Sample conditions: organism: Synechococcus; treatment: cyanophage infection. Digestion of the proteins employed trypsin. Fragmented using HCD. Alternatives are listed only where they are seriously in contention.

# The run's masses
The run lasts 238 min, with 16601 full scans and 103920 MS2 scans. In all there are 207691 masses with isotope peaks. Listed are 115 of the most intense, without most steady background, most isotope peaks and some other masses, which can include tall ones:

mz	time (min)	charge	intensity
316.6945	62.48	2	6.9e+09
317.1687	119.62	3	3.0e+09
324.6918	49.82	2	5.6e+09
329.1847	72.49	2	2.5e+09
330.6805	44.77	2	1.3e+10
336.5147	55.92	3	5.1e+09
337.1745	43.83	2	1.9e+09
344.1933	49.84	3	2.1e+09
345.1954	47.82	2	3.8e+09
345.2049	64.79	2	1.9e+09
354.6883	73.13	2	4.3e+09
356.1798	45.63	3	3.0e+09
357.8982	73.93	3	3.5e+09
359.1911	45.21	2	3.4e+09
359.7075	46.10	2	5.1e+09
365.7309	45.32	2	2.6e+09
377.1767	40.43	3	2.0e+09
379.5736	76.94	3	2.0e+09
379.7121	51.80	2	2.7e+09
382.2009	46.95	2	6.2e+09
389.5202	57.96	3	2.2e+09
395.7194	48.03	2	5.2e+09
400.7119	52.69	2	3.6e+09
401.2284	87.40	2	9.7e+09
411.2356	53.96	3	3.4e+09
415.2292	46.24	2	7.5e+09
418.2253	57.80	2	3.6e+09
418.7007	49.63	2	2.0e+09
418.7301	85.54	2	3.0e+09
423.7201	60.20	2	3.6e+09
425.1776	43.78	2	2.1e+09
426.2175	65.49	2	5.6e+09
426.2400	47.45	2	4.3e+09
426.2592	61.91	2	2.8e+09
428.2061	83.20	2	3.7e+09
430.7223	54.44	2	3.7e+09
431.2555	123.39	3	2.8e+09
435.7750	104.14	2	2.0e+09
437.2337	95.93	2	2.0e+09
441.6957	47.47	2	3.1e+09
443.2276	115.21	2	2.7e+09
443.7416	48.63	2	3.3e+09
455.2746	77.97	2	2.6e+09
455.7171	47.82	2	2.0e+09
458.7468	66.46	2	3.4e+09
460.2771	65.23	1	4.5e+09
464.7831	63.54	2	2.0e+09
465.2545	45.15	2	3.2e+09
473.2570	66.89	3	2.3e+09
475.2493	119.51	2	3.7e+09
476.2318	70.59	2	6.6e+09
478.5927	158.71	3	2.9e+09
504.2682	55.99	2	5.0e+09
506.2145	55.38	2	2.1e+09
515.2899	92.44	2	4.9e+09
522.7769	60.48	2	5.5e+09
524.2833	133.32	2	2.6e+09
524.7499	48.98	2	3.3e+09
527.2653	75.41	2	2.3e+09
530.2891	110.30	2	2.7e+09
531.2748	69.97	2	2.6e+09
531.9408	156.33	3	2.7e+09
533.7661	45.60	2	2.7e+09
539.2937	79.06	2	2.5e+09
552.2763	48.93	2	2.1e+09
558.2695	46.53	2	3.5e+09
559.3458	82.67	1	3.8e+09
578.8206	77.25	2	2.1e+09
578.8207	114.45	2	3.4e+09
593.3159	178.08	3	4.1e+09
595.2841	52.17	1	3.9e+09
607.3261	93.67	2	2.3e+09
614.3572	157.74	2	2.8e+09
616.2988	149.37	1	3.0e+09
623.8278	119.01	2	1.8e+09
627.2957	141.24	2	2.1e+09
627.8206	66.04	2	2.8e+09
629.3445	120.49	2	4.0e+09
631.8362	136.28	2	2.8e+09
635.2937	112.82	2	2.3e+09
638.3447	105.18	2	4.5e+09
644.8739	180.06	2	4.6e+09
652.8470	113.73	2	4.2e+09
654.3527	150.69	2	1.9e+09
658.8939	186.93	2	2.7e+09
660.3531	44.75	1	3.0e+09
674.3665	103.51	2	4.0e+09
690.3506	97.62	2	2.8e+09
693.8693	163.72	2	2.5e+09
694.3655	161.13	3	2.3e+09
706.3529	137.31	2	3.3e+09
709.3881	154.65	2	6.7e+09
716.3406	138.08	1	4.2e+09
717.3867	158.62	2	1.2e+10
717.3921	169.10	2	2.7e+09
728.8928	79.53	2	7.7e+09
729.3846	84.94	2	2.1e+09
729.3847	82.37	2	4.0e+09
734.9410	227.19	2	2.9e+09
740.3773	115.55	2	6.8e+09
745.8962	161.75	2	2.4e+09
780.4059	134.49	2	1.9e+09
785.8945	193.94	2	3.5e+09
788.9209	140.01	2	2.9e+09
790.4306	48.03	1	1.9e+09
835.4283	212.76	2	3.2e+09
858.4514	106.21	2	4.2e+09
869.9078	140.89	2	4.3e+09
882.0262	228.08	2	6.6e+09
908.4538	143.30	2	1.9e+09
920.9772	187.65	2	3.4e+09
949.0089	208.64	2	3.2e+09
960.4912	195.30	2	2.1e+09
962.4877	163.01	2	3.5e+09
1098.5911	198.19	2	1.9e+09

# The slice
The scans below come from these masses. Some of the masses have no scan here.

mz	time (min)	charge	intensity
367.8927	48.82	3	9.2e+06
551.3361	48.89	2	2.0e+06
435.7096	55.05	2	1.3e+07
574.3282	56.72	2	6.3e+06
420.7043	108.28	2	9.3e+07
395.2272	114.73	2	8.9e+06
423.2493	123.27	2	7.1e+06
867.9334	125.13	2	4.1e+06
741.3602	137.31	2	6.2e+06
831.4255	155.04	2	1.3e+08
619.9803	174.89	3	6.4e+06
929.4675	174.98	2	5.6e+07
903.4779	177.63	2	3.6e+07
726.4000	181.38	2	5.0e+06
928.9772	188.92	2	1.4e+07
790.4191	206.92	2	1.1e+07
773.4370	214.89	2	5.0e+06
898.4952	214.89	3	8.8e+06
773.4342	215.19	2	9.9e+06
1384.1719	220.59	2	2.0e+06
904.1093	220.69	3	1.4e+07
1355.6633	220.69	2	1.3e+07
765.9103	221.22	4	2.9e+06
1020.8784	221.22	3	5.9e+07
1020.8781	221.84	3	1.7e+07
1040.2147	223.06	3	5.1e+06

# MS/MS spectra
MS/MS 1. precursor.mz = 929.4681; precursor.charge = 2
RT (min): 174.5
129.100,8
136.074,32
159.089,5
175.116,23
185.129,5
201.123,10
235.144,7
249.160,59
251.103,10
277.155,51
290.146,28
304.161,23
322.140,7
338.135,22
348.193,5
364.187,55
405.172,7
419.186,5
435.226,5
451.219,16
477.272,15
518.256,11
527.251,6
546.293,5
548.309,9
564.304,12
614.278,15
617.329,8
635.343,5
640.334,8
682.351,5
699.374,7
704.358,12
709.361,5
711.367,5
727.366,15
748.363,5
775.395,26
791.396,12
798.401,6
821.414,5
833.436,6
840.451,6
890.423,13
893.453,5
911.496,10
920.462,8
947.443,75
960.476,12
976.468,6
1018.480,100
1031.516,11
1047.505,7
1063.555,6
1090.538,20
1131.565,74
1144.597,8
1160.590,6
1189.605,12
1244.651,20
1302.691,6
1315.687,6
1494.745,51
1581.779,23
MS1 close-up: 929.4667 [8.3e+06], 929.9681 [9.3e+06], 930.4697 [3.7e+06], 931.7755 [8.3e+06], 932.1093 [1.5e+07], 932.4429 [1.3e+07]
Interpretation: YASYALVAADSTILN(deam)ER
Conf.: probable
Explained peaks: imm(Y) (136.074); y1 (175.116); y2 (304.161); y10 (1090.538); y11 (1189.605); precursor-H2O 2+ (920.462); b3 (322.140); y7 (833.436); y12 (1302.691); b8-H2O (821.414); y3 (419.186)

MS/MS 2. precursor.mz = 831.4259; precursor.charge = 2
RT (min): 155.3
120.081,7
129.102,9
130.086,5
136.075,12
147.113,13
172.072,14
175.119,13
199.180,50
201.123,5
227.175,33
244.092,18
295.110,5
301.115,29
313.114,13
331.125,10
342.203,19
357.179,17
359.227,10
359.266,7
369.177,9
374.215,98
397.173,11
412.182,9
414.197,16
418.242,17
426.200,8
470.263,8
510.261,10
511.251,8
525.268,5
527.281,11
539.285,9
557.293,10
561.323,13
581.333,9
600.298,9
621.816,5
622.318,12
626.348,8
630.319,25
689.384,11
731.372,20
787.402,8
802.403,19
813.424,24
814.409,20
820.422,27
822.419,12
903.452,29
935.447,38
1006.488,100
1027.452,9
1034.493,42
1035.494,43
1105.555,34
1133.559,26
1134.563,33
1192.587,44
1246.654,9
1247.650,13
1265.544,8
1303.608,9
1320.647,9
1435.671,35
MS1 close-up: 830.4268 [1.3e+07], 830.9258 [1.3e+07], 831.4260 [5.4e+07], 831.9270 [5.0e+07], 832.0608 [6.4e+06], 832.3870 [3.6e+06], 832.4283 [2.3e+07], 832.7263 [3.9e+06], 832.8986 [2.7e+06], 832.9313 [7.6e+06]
Interpretation: ILDQSVADMQSDLVK
Conf.: secure
Explained peaks: y9 (1006.488); a2 (199.180); y11 (1192.587); y8 (935.447); y13 (1435.671); y10 (1105.555); b2 (227.175); y7 (820.422); b3 (342.203); y7-H2O (802.403); internal-DQ (244.092); internal-LDQ (357.179); y5 (561.323); internal-DQS-H2O (313.114); y1 (147.113); precursor-H2O 2+ (822.419); y6 (689.384); internal-DQS (331.125); b5 (557.293); y1-H2O (129.102); b5-H2O (539.285); y12 (1320.647); b4 (470.263); y3 (359.266); y1-NH3 (130.086)

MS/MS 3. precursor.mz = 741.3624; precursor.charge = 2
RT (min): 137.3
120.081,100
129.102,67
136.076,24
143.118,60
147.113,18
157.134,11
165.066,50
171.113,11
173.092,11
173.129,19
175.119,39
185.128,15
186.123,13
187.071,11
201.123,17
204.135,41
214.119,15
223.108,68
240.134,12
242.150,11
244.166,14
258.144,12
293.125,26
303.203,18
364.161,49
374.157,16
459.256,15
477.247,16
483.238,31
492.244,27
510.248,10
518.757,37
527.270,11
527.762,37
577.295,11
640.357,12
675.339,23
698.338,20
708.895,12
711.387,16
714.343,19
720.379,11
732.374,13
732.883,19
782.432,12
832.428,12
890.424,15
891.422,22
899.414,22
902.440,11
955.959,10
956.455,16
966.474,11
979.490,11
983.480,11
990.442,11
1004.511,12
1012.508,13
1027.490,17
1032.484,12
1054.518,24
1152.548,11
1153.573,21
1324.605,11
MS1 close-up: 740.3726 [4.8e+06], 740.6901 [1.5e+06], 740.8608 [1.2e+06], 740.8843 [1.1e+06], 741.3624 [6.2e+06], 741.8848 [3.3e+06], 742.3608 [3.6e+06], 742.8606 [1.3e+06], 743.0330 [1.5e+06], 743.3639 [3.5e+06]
Interpretation: no reliable match

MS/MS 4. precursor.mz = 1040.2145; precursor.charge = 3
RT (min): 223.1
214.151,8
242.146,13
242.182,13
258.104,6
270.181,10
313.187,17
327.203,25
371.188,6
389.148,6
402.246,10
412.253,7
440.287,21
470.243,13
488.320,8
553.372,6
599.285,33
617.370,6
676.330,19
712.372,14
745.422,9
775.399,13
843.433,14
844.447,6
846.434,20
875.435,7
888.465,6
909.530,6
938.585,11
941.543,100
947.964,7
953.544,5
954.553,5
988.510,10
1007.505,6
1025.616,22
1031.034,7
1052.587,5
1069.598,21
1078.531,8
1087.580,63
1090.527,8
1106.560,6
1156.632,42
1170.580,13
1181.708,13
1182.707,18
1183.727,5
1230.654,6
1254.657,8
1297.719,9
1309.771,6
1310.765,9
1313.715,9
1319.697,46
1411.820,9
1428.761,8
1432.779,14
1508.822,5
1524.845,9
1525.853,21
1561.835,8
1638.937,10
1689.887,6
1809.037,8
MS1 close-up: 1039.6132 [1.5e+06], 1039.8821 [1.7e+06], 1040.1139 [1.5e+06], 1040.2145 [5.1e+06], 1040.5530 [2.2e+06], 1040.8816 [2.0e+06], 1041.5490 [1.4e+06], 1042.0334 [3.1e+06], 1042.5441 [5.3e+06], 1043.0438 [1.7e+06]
Interpretation: IAAVGK(cm)DEFVPLMQEIYSQPVQESLIR
Conf.: outside chance
Explained peaks: y8 (941.543); y11 (1319.697); y10 (1156.632); internal-PLMQE (599.285); y9 (1069.598); internal-PLMQEI (712.372); y12 (1432.779); internal-PLMQ (470.243); y6 (745.422); y4 (488.320); y13 (1561.835); b5 (412.253); y14 (1689.887); internal-MQE (389.148)

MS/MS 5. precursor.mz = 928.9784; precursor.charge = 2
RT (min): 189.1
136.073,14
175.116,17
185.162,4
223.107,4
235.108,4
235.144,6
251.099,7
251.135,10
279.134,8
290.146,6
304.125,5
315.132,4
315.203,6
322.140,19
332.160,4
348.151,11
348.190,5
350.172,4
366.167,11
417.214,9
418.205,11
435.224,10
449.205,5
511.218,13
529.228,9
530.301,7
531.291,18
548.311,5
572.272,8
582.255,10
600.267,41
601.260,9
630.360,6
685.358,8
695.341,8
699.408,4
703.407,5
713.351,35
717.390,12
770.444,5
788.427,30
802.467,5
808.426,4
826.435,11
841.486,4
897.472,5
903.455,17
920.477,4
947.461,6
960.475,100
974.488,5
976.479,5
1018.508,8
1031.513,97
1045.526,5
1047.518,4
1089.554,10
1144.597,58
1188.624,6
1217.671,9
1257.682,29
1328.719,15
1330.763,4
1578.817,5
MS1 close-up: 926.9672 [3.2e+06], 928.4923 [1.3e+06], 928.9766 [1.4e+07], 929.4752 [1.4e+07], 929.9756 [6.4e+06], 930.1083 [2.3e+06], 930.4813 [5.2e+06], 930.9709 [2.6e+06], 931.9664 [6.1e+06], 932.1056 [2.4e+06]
Compared with scan 1, the neutral mass is about 0.98 Da lighter. Recurring here: that scan's b3. Shifted by that mass: scan 1's y3 to 418.205, y10 to 1089.554, y11 to 1188.624.
Interpretation: YASYALVAADSTILNER
Conf.: probable
Explained peaks: b3 (322.140); y4 (531.291); y3 (418.205); y10 (1089.554); y11 (1188.624); b2 (235.108)

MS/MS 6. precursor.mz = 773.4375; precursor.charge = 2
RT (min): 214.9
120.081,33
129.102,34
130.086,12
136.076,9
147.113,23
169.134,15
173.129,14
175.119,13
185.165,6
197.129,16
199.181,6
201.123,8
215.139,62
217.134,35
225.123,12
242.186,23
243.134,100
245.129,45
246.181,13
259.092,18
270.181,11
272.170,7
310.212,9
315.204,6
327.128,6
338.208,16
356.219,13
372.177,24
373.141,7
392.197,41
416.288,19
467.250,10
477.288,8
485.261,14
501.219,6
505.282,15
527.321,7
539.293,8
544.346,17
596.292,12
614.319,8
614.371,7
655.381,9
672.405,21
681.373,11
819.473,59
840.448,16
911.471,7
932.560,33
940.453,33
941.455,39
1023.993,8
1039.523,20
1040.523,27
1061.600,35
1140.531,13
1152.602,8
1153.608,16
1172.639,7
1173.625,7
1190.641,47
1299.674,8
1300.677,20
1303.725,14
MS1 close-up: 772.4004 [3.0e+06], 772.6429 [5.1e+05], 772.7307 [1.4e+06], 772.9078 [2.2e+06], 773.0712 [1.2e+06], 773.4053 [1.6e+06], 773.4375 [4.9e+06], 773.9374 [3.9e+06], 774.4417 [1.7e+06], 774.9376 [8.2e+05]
Interpretation: ELIEELFQQGLVK
Conf.: probable
Explained peaks: b2 (243.134); a2 (215.139); y7 (819.473); y10 (1190.641); y9 (1061.600); y1-H2O (129.102); y8 (932.560); imm(F) (120.081); internal-IEE (372.177); y1 (147.113); y6 (672.405); b11 (1300.677); y4 (416.288); internal-EE (259.092); y5 (544.346); b3-H2O (338.208); y11 (1303.725); b4 (485.261); b3 (356.219); y2 (246.181); b2-H2O (225.123); y1-NH3 (130.086); b5-H2O (596.292); internal-GLV (270.181); b4-H2O (467.250); y6-NH3 (655.381); y10-NH3 (1173.625); y10-H2O (1172.639); y5-NH3 (527.321)

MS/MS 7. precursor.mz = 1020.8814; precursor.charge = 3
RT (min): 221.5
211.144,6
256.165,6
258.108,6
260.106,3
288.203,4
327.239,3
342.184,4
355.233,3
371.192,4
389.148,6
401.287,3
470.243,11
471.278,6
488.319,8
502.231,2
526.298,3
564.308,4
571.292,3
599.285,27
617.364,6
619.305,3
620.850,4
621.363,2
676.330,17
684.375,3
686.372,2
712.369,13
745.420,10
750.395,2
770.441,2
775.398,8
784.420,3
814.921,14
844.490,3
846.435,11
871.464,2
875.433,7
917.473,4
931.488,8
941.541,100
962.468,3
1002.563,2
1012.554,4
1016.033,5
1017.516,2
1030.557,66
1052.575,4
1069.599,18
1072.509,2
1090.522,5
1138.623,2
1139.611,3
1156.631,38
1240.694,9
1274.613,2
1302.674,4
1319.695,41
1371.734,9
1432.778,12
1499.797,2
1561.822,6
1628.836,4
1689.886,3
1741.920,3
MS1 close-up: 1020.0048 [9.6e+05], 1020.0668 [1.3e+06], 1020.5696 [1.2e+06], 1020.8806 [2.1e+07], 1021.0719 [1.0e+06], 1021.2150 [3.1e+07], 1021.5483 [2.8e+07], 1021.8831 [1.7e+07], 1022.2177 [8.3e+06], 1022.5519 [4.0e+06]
Interpretation: IAAVGKDEFVPLMQEIYSQPVQESLIR
Conf.: probable
Explained peaks: y8 (941.541); b10 (1030.557); y11 (1319.695); y10 (1156.631); internal-PLMQE (599.285); y9 (1069.599); b15 2+ (814.921); internal-PLMQEI (712.369); y12 (1432.778); internal-PLMQ (470.243); y6 (745.420); b13 (1371.734); b12 (1240.694); b9 (931.488); y4 (488.319); y5 (617.364); y8 2+ (471.278); y13 (1561.822); internal-QE (258.108); internal-PL (211.144); internal-MQE (389.148); b3 (256.165); y17 2+ (1016.033); b11 2+ (564.308); b15 (1628.836); y11-NH3 (1302.674); b10-H2O (1012.554); y9-NH3 (1052.575); internal-PLM (342.184); internal-QEI (371.192); b12 2+ (620.850); y2 (288.203); y14 (1689.886); y10-NH3 (1139.611); b8 (784.420); b16 (1741.920); y7 (844.490); internal-MQ (260.106); a4 (327.239); y9-H2O 2+ (526.298); b4 (355.233); y3 (401.287); internal-LMQE (502.231); b13 2+ (686.372); b14 (1499.797); a10 (1002.563); b16 2+ (871.464); y10-H2O (1138.623); b14 2+ (750.395)

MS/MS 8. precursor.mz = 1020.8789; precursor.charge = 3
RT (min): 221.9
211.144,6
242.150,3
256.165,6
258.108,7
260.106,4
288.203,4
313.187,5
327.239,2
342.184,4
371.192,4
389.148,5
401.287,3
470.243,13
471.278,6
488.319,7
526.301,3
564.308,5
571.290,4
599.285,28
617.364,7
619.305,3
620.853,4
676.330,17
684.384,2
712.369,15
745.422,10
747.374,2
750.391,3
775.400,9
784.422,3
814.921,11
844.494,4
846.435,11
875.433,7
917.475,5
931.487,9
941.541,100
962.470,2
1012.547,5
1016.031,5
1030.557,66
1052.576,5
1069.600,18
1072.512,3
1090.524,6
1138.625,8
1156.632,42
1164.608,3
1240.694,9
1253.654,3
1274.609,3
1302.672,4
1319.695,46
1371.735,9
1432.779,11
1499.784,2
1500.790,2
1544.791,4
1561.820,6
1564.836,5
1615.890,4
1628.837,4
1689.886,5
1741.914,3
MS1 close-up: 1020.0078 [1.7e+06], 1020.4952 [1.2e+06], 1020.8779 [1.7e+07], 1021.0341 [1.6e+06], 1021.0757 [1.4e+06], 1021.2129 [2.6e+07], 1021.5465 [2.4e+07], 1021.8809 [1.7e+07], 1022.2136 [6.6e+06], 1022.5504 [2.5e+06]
Same precursor as scan 7 and at about the same time. Shared peaks include scan 7's y8 2+, y9, y10, y11, y12, y13, y14 and y17 2+.
Interpretation: IAAVGKDEFVPLMQEIYSQPVQESLIR
Conf.: secure
Explained peaks: y8 (941.541); b10 (1030.557); y11 (1319.695); y10 (1156.632); internal-PLMQE (599.285); y9 (1069.600); internal-PLMQEI (712.369); internal-PLMQ (470.243); y12 (1432.779); b15 2+ (814.921); y6 (745.422); b12 (1240.694); b13 (1371.735); b9 (931.487); y10-H2O (1138.625); y4 (488.319); internal-QE (258.108); y5 (617.364); y13 (1561.820); internal-PL (211.144); y8 2+ (471.278); b3 (256.165); internal-MQE (389.148); b11 2+ (564.308); y9-NH3 (1052.576); b10-H2O (1012.547); y17 2+ (1016.031); y14 (1689.886); y2 (288.203); y13-NH3 (1544.791); y7 (844.494); b12 2+ (620.853); b15 (1628.837); y11-NH3 (1302.672); internal-PLM (342.184); internal-QEI (371.192); internal-MQ (260.106); b16 (1741.914); y3 (401.287); y9-H2O 2+ (526.301); b8 (784.422); internal-AAV (242.150); b14 isotope (1500.790); b14 (1499.784)

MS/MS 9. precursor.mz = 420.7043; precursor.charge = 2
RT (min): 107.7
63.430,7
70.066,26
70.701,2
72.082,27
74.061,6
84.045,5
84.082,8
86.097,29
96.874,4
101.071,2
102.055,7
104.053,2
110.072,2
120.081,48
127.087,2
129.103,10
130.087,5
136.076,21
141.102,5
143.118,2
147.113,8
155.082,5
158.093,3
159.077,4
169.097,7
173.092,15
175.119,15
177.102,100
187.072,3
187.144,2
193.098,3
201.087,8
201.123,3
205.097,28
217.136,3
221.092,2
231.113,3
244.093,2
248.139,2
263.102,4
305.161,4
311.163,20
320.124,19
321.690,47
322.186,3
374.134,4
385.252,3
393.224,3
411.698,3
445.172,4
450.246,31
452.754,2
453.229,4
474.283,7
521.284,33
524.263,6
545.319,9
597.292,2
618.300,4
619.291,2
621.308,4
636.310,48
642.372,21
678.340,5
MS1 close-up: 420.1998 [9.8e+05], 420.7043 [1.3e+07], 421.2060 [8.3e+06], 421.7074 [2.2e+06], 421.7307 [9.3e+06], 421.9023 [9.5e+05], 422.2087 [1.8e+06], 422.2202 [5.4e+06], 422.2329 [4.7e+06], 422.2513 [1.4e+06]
Interpretation: GFDAGAFR
Conf.: secure
Explained peaks: a2 (177.102); imm(F) (120.081); y6 (636.310); y5 (521.284); y4 (450.246); b2 (205.097); b3 (320.124); y1 (175.119); y2-NH3 (305.161); internal-FD (263.102); internal-DA-CO (159.077); y6-H2O (618.300); precursor-H2O 2+ (411.698); y3 (393.224); y2 (322.186); internal-DA (187.072); y1-NH3 (158.093); internal-DAG (244.093)

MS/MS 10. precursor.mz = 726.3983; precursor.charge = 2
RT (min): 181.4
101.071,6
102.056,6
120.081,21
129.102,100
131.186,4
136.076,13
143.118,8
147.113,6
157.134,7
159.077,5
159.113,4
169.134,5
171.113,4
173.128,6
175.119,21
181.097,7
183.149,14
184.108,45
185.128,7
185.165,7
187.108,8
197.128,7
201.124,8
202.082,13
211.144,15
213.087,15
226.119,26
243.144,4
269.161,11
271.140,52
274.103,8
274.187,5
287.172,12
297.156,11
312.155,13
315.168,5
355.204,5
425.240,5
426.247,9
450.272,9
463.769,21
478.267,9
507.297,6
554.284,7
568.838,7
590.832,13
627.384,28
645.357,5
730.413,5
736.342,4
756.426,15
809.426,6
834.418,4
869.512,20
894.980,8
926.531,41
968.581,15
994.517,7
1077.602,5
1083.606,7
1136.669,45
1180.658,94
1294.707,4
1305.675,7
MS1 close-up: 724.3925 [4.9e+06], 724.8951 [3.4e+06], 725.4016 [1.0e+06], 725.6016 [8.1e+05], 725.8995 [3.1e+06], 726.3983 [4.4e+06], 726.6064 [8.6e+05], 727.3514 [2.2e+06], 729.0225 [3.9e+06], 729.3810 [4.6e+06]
Interpretation: not identified
Seems to contain ions of: GGSLPLPVEVVEVR, charge 2, m/z 725.92; its peaks: y1 (175.119); b3 (202.082); y2 (274.187); b4 (315.168); y6 (730.413); y8 (926.531); y10 (1136.669)

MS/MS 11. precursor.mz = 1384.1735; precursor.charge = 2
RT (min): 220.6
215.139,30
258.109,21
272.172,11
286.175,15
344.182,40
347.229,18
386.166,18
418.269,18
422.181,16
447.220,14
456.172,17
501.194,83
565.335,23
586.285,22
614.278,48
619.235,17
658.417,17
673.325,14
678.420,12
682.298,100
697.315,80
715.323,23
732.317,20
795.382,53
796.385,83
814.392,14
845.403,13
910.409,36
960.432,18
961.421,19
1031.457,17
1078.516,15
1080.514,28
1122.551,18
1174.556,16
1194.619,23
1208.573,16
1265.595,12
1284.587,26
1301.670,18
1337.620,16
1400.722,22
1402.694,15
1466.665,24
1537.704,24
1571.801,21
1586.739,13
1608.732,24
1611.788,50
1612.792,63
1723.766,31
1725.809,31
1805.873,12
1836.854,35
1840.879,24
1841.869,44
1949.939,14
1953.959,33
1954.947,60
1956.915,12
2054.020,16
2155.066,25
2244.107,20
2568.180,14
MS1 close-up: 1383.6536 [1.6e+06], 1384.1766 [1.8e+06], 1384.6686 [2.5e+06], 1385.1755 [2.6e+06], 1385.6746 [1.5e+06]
Interpretation: (cam)-AEQDITVLDNPSNEEETFLFASIK
Conf.: favoured
Explained peaks: b7-H2O (796.385); b4 (501.194); b6-H2O (697.315); y14 isotope (1612.792); y17 isotope (1954.947); y14 (1611.788); b5 (614.278); y16 isotope (1841.869); y17 (1953.959); y16 (1840.879); b6 (715.323); y5 (565.335); a5 (586.285); b2 (258.109); b3 (386.166); y4 (418.269); y3 (347.229); b7 (814.392); y6 (678.420)

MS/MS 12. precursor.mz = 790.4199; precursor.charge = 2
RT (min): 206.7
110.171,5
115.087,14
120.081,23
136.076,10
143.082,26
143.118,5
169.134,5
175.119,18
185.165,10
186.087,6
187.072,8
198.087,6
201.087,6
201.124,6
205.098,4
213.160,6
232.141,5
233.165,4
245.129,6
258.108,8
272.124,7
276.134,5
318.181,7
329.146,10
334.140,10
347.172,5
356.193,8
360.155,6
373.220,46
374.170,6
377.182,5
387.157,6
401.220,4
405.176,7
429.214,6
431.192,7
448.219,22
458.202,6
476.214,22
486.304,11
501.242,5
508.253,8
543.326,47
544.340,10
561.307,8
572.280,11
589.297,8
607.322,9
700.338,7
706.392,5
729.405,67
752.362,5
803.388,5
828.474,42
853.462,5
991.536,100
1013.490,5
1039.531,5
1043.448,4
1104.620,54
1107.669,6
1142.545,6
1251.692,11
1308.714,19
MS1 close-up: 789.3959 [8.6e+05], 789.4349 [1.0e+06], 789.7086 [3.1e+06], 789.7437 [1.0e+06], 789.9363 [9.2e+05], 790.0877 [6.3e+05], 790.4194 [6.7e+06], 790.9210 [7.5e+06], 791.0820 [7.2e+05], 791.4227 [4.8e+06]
Interpretation: AAEGFIYVWGLPTR
Conf.: secure
Explained peaks: y8 (991.536); y6 (729.405); y9 (1104.620); y5 (543.326); y3 (373.220); y7 (828.474); b2 (143.082); imm(F) (120.081); a5 (448.219); b5 (476.214); y11 (1308.714); y1 (175.119); a2 (115.087); y10 (1251.692); y4 (486.304); internal-EGF (334.140); b4 (329.146); imm(Y) (136.076); y3-NH3 (356.193); b6 (589.297); internal-AEG (258.108); a6 (561.307); internal-EG (187.072); internal-AEGF (405.176); b3 (272.124); internal-GFI (318.181); internal-AE (201.087); b5-H2O (458.202); b7 (752.362); internal-GF (205.098)

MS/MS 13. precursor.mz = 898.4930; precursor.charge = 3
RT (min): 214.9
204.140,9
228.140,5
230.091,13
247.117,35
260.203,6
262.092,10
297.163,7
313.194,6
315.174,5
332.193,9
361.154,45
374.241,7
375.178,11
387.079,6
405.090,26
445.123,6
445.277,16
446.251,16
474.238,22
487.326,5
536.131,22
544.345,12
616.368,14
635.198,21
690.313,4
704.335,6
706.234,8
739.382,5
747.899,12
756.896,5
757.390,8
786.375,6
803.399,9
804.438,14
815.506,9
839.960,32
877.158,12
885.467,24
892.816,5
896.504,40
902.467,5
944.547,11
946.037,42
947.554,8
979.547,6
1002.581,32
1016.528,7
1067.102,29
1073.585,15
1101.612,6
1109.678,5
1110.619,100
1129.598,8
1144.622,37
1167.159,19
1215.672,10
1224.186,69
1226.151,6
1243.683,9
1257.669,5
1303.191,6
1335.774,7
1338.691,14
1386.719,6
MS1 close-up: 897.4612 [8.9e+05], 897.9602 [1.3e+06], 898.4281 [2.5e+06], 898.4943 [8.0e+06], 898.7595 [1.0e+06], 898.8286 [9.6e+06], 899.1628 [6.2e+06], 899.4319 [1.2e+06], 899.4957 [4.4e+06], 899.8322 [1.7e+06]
Interpretation: VM(ox)NLSELVIALRPEVQPGDELNLK
Conf.: secure
Explained peaks: y20 2+ (1110.619); y22 2+ (1224.186); b3 (361.154); y17 2+ (946.037); y16 2+ (896.504); y15 2+ (839.960); y18 2+ (1002.581); y19 2+ (1067.102); y8 (885.467); b4 (474.238); y21 2+ (1167.159); y5 (616.368); y12 (1338.691); y14 2+ (804.438); precursor-CH4SO 3+ (877.158); y13 2+ (747.899); y22-NH3 2+ (1215.672); b7 (803.399); y3 (374.241); y20-H2O 2+ (1101.612); b7-NH3 (786.375); precursor-NH3 3+ (892.816); b8 (902.467); y13-NH3 2+ (739.382); y4 (487.326); b6 (690.313)

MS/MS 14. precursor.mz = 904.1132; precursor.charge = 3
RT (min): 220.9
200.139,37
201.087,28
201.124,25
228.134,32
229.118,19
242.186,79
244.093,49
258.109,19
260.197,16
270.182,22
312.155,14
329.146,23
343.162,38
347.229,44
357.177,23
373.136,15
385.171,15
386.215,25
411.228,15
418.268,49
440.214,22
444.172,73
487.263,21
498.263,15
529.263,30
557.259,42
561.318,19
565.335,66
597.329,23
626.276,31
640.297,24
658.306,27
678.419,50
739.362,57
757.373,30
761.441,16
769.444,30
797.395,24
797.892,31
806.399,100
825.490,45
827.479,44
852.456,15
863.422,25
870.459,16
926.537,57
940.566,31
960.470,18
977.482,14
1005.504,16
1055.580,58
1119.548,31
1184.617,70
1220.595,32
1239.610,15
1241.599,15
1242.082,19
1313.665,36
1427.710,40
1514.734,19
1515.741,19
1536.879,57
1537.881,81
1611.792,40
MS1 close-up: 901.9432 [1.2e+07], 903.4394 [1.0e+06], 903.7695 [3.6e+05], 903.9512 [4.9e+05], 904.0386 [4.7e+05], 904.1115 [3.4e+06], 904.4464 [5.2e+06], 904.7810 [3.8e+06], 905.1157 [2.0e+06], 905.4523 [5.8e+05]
Interpretation: AEQDITVLDNPSNEEETFLFASIK
Conf.: secure
Explained peaks: y14 2+ (806.399); y2-H2O (242.186); b4 (444.172); y10 (1184.617); y5 (565.335); y9 (1055.580); b7-H2O (739.362); y8 (926.537); y6 (678.419); y4 (418.268); internal-QD (244.093); y7 (825.490); y3 (347.229); b5 (557.259); y14 (1611.792); y12 (1427.710); internal-LDN (343.162); y11 (1313.665); y14-NH3 2+ (797.892); a5 (529.263); b7 (757.373); b2 (201.087); b6 (658.306); y15 2+ (863.422); y4-NH3 2+ (201.124); b6-H2O (640.297); y14-H2O 2+ (797.395); b3 (329.146); internal-QDI (357.177); internal-LDNP (440.214); y13 isotope (1515.741); internal-EQ (258.109); y13 (1514.734); internal-DI (229.118); y2 (260.197); b8 (870.459); internal-EQD (373.136); y17 2+ (977.482)

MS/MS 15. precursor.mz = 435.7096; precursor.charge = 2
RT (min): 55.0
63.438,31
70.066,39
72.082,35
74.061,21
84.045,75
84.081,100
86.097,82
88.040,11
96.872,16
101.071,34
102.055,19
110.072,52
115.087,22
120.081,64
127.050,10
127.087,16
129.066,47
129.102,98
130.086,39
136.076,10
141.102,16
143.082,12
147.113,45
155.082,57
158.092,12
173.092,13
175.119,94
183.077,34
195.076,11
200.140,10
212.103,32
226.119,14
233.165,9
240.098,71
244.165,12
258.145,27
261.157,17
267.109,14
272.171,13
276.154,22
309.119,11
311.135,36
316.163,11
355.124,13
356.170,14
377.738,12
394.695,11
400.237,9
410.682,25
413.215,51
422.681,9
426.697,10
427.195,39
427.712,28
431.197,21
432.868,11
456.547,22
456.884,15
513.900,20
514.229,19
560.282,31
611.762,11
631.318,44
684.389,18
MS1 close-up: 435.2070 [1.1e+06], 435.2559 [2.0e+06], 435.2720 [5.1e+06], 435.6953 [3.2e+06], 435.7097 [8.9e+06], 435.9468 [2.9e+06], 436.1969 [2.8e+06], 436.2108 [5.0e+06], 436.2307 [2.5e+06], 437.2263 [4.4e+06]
Interpretation: (pyro)-QQAFHEK
Conf.: secure
Explained peaks: imm(K-NH3) (84.081); y1-H2O (129.102); a1 (84.045); b2 (240.098); imm(F) (120.081); imm(H) (110.072); y3 (413.215); y1 (147.113); y5 (631.318); y1-NH3 (130.086); precursor-NH3 2+ (427.195); b3 (311.135); imm(Q) (101.071); a2 (212.103); y4 (560.282); y2-H2O (258.145); y2 (276.154); imm(E) (102.055); internal-AFH (356.170); y5 2+ (316.163)

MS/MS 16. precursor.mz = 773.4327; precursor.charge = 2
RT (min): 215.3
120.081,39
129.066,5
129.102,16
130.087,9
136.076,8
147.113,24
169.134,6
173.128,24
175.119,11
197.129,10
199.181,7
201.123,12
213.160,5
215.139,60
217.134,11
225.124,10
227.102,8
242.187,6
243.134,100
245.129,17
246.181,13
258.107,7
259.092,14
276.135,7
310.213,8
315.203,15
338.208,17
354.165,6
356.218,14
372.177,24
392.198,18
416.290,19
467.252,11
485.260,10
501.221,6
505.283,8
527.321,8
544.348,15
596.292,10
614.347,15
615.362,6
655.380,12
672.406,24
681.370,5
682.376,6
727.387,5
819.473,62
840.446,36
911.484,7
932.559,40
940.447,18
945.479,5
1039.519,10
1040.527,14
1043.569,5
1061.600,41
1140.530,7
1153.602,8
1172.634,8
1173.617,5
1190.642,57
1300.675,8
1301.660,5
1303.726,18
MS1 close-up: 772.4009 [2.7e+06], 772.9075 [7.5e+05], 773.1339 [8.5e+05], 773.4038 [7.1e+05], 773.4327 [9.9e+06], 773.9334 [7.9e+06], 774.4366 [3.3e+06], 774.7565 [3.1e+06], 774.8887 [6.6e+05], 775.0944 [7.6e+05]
The same precursor as scan 6 and at about the same time. The peaks in common include scan 6's y4, y5, y6, y7, y8, y9, y10 and y11.
Interpretation: ELIEELFQQGLVK
Conf.: secure
Explained peaks: b2 (243.134); y7 (819.473); a2 (215.139); y10 (1190.642); y9 (1061.600); y8 (932.559); imm(F) (120.081); internal-IEE (372.177); y1 (147.113); y6 (672.406); y4 (416.290); y11 (1303.726); b3-H2O (338.208); y1-H2O (129.102); y5 (544.348); internal-EE (259.092); b3 (356.218); y2 (246.181); y6-NH3 (655.380); b4-H2O (467.252); b4 (485.260); b5-H2O (596.292); b2-H2O (225.124); y1-NH3 (130.087); y10-H2O (1172.634); b11 (1300.675); y5-NH3 (527.321); internal-FQ (276.135); internal-IEE-H2O (354.165); y10-NH3 (1173.617); internal-LV (213.160); b6 (727.387)

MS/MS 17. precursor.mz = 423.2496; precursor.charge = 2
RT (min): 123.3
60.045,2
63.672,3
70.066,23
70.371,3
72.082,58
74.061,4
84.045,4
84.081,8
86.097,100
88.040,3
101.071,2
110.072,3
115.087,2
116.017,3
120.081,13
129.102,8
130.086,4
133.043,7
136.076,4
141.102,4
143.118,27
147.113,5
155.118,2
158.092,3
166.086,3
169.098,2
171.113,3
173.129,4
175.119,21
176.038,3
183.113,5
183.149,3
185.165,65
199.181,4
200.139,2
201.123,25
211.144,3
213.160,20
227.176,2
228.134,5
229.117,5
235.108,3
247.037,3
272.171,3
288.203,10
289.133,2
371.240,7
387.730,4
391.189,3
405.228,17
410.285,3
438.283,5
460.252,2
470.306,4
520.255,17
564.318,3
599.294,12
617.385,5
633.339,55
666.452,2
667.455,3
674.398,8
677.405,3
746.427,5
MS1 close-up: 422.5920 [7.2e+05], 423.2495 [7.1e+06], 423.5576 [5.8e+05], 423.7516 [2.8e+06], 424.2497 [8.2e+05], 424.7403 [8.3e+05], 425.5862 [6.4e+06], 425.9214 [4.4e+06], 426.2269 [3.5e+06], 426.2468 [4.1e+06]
Interpretation: VIIDVMR
Conf.: secure
Explained peaks: imm(L/I) (86.097); a2 (185.165); imm(V) (72.082); y5 (633.339); internal-ID-CO (201.123); y1 (175.119); b2 (213.160); y4 (520.255); y3 (405.228); y6 (746.427); internal-ID (229.117); internal-II-CO (199.181); imm(D) (88.040); y1-NH3 (158.092); y2-NH3 (289.133); internal-II (227.176)

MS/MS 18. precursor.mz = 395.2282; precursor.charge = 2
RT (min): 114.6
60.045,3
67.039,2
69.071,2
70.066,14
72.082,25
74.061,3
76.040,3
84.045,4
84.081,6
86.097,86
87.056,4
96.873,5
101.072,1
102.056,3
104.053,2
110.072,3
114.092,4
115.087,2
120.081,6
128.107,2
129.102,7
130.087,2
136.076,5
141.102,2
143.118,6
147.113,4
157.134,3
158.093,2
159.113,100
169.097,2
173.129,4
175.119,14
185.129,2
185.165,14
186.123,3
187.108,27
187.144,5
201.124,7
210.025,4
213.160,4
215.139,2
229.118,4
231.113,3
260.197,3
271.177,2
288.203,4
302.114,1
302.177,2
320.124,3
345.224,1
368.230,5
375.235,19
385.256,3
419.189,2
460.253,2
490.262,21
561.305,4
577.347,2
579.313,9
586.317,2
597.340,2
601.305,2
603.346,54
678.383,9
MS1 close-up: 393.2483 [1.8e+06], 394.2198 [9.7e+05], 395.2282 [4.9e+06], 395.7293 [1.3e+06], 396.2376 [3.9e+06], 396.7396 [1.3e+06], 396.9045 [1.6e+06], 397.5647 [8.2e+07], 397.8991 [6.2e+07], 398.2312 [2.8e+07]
Interpretation: SVLDSLR
Conf.: secure
Explained peaks: a2 (159.113); imm(L/I) (86.097); y5 (603.346); b2 (187.108); imm(V) (72.082); y4 (490.262); y3 (375.235); internal-VL-CO (185.165); y1 (175.119); internal-SL (201.124); internal-LD (229.118); y2 (288.203); internal-SL-CO (173.129); internal-VL (213.160); a1 (60.045); y1-NH3 (158.093); y2-NH3 (271.177); b2-H2O (169.097); y5 2+ (302.177); y5-NH3 (586.317)

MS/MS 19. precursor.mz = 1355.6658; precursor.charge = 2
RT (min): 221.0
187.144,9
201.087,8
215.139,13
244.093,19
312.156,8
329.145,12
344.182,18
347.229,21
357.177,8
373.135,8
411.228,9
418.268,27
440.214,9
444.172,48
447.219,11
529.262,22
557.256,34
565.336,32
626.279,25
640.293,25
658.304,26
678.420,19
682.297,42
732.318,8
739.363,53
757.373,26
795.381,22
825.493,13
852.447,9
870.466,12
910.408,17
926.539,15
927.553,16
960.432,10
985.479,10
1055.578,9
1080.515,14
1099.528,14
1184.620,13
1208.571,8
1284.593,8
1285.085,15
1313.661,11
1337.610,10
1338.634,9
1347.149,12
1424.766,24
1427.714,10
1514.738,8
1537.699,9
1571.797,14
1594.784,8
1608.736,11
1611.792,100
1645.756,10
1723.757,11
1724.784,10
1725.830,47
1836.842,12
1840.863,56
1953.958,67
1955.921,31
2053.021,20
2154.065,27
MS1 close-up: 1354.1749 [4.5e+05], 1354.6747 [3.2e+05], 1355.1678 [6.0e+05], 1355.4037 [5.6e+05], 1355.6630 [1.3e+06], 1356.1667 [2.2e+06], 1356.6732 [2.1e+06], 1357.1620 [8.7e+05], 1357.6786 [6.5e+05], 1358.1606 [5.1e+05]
The same neutral mass as scan 14, in a different charge state and at about the same time. Shared peaks include that scan's y7, y8, y9, y10, y11, y12, y13 and y14.
Interpretation: AEQDITVLDNPSNEEETFLFASIK
Conf.: secure
Explained peaks: y14 (1611.792); y17 (1953.958); y16 (1840.863); b7-H2O (739.363); b4 (444.172); y15 (1725.830); b5 (557.256); y5 (565.336); y4 (418.268); y19 (2154.065); b7 (757.373); b6 (658.304); b6-H2O (640.293); a5 (529.262); y3 (347.229); y18 (2053.021); y6 (678.420); internal-QD (244.093); y8 (926.539); b10 (1099.528); internal-IT (215.139); y10 (1184.620); y7 (825.493); b8 (870.466); precursor-NH3 2+ (1347.149); b3 (329.145); y11 (1313.661); y12 (1427.714); b9 (985.479); y9 (1055.578); internal-IT-CO (187.144); b8-H2O (852.447); internal-LDNP (440.214); internal-QDI (357.177); y13 (1514.738); b2 (201.087); internal-EQD (373.135)

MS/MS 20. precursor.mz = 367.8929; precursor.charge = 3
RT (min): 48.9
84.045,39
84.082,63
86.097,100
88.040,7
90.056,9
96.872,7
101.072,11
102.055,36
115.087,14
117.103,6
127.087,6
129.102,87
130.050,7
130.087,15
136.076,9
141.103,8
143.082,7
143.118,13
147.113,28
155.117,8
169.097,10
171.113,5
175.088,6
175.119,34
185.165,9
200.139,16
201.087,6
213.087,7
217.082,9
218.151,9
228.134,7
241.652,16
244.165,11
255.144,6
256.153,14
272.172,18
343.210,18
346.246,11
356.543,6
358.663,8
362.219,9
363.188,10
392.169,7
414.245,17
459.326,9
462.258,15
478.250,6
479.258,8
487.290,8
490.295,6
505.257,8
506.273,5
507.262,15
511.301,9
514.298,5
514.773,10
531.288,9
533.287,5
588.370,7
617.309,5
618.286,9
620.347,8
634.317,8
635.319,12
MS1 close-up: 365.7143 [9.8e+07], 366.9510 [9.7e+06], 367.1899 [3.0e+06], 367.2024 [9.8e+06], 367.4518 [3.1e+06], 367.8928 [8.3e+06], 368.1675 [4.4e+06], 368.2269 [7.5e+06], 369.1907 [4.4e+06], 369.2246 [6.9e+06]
Interpretation: KGLSQEIAKK
Conf.: secure
Explained peaks: imm(L/I) (86.097); y1-H2O (129.102); imm(K-NH3) (84.082); imm(E-H2O) (84.045); imm(E) (102.055); y1 (147.113); y1-NH3 (130.087); y3 (346.246); imm(Q) (101.072); b2-NH3 (169.097); precursor-NH3 3+ (362.219); y4 (459.326); b3-H2O 2+ (141.103); y9 2+ (487.290); y5 (588.370); b5 (514.298)

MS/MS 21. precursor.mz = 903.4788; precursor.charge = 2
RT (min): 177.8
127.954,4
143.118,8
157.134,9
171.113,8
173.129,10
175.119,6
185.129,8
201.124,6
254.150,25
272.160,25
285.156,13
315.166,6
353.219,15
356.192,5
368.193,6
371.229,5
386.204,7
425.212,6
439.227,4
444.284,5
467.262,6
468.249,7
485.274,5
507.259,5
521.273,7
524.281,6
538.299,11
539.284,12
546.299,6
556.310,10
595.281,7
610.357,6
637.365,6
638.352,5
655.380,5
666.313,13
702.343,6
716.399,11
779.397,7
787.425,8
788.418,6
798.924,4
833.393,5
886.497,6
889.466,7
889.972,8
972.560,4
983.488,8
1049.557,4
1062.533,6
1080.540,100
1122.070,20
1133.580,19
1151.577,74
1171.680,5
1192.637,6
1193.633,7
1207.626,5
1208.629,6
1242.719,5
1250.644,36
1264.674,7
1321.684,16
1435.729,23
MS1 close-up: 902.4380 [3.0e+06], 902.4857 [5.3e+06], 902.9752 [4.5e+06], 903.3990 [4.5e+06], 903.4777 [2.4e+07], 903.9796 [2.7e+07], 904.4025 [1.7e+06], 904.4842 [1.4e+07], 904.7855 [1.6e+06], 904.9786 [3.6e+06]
Interpretation: GITVNAVAPGFIATDMTK
Conf.: secure
Explained peaks: y10 (1080.540); y11 (1151.577); y12 (1250.644); b3 (272.160); b3-H2O (254.150); y14 (1435.729); y13 (1321.684); b4-H2O (353.219); y6 (666.313); internal-VNA (285.156); b6-NH3 (539.284); b6-H2O (538.299); b6 (556.310); internal-TV-CO (173.129); internal-IA-CO (157.134); y9 (983.488); a2 (143.118); b2 (171.113); internal-IA (185.129); internal-TVNA (386.204); y7 (779.397); y5 (595.281); b5-NH3 (468.249); internal-TVN (315.166); b7-H2O (637.365); b5-H2O (467.262); internal-TV (201.124); y10-H2O (1062.533); b7-NH3 (638.352); b7 (655.380); internal-NAVA (356.192); b5 (485.274); b4 (371.229)

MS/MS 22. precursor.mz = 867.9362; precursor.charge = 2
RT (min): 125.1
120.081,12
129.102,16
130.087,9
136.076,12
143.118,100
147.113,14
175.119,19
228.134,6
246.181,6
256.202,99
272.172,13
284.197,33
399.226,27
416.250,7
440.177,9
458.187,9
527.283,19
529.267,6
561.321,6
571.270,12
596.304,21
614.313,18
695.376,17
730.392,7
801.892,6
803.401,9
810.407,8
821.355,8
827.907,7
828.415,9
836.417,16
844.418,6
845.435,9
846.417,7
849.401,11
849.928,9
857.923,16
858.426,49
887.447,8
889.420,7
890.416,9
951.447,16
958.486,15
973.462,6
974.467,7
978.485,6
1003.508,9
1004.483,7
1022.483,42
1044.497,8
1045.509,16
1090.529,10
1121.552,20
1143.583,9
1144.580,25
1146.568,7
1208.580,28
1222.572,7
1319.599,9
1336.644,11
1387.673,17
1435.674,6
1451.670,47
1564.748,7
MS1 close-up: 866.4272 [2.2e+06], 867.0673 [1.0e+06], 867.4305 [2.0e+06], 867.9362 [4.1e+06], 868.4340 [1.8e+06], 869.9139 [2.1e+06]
Interpretation: (cam)-ILDQSVADM(ox)QSDLVK
Conf.: favoured
Explained peaks: a1 (143.118); a2 (256.202); y13 (1451.670); y9 (1022.483); b2 (284.197); y11 (1208.580); b3 (399.226); y11-CH4SO (1144.580); b5-H2O (596.304); y10 (1121.552); b4 (527.283); b5 (614.313); y13-CH4SO (1387.673); b6-H2O (695.376); y7 (836.417); y1-H2O (129.102); y8 (951.447); y9-CH4SO (958.486); y1 (147.113); y12 (1336.644); y1-NH3 (130.087); y8-CH4SO (887.447); y14 (1564.748); y9-H2O (1004.483); y5 (561.321); y2 (246.181)

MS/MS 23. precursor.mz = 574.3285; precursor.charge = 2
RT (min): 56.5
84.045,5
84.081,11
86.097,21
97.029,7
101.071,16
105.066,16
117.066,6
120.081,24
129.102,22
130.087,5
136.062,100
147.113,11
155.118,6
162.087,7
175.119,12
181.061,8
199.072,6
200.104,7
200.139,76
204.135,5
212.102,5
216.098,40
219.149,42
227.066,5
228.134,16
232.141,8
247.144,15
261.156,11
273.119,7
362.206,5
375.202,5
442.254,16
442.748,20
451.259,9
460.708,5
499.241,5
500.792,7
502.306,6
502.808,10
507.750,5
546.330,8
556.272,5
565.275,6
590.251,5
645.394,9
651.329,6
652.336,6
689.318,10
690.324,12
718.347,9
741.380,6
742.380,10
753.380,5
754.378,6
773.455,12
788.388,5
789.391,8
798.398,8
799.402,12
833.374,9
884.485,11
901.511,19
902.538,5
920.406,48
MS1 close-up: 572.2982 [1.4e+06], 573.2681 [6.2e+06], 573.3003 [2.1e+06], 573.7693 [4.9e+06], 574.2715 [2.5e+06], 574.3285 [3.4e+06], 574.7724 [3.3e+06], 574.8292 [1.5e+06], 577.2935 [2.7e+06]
Interpretation: FVQQVEAAKK
Conf.: secure
Explained peaks: a2 (219.149); imm(F) (120.081); y1-H2O (129.102); y8-NH3 2+ (442.748); y8 (901.511); imm(Q) (101.071); y8-H2O 2+ (442.254); b2 (247.144); y7 (773.455); y1 (147.113); imm(K-NH3) (84.081); y8-NH3 (884.485); y8 2+ (451.259); y6 (645.394); y5 (546.330); y9 2+ (500.792); imm(E-H2O) (84.045); y1-NH3 (130.087); b3 (375.202)

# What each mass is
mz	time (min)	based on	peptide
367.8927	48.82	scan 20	KGLSQEIAKK
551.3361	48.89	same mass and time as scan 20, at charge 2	KGLSQEIAKK
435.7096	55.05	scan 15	(pyro)-QQAFHEK
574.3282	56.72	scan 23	FVQQVEAAKK
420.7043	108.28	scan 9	GFDAGAFR
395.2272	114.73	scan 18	SVLDSLR
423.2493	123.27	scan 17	VIIDVMR
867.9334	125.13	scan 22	(cam)-ILDQSVADM(ox)QSDLVK (uncertain)
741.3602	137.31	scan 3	unknown
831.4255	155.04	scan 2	ILDQSVADMQSDLVK
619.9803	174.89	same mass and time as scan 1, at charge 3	YASYALVAADSTILN(deam)ER
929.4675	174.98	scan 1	YASYALVAADSTILN(deam)ER
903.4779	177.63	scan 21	GITVNAVAPGFIATDMTK
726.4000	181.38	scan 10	unknown
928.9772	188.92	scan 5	YASYALVAADSTILNER
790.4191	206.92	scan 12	AAEGFIYVWGLPTR
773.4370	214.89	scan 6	ELIEELFQQGLVK
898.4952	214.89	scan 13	VM(ox)NLSELVIALRPEVQPGDELNLK
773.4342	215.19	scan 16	ELIEELFQQGLVK
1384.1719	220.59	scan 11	(cam)-AEQDITVLDNPSNEEETFLFASIK (uncertain)
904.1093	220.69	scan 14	AEQDITVLDNPSNEEETFLFASIK
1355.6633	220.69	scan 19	AEQDITVLDNPSNEEETFLFASIK
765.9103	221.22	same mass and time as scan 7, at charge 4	IAAVGKDEFVPLMQEIYSQPVQESLIR
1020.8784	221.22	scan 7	IAAVGKDEFVPLMQEIYSQPVQESLIR
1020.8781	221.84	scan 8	IAAVGKDEFVPLMQEIYSQPVQESLIR
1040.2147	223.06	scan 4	IAAVGK(cm)DEFVPLMQEIYSQPVQESLIR (only a guess)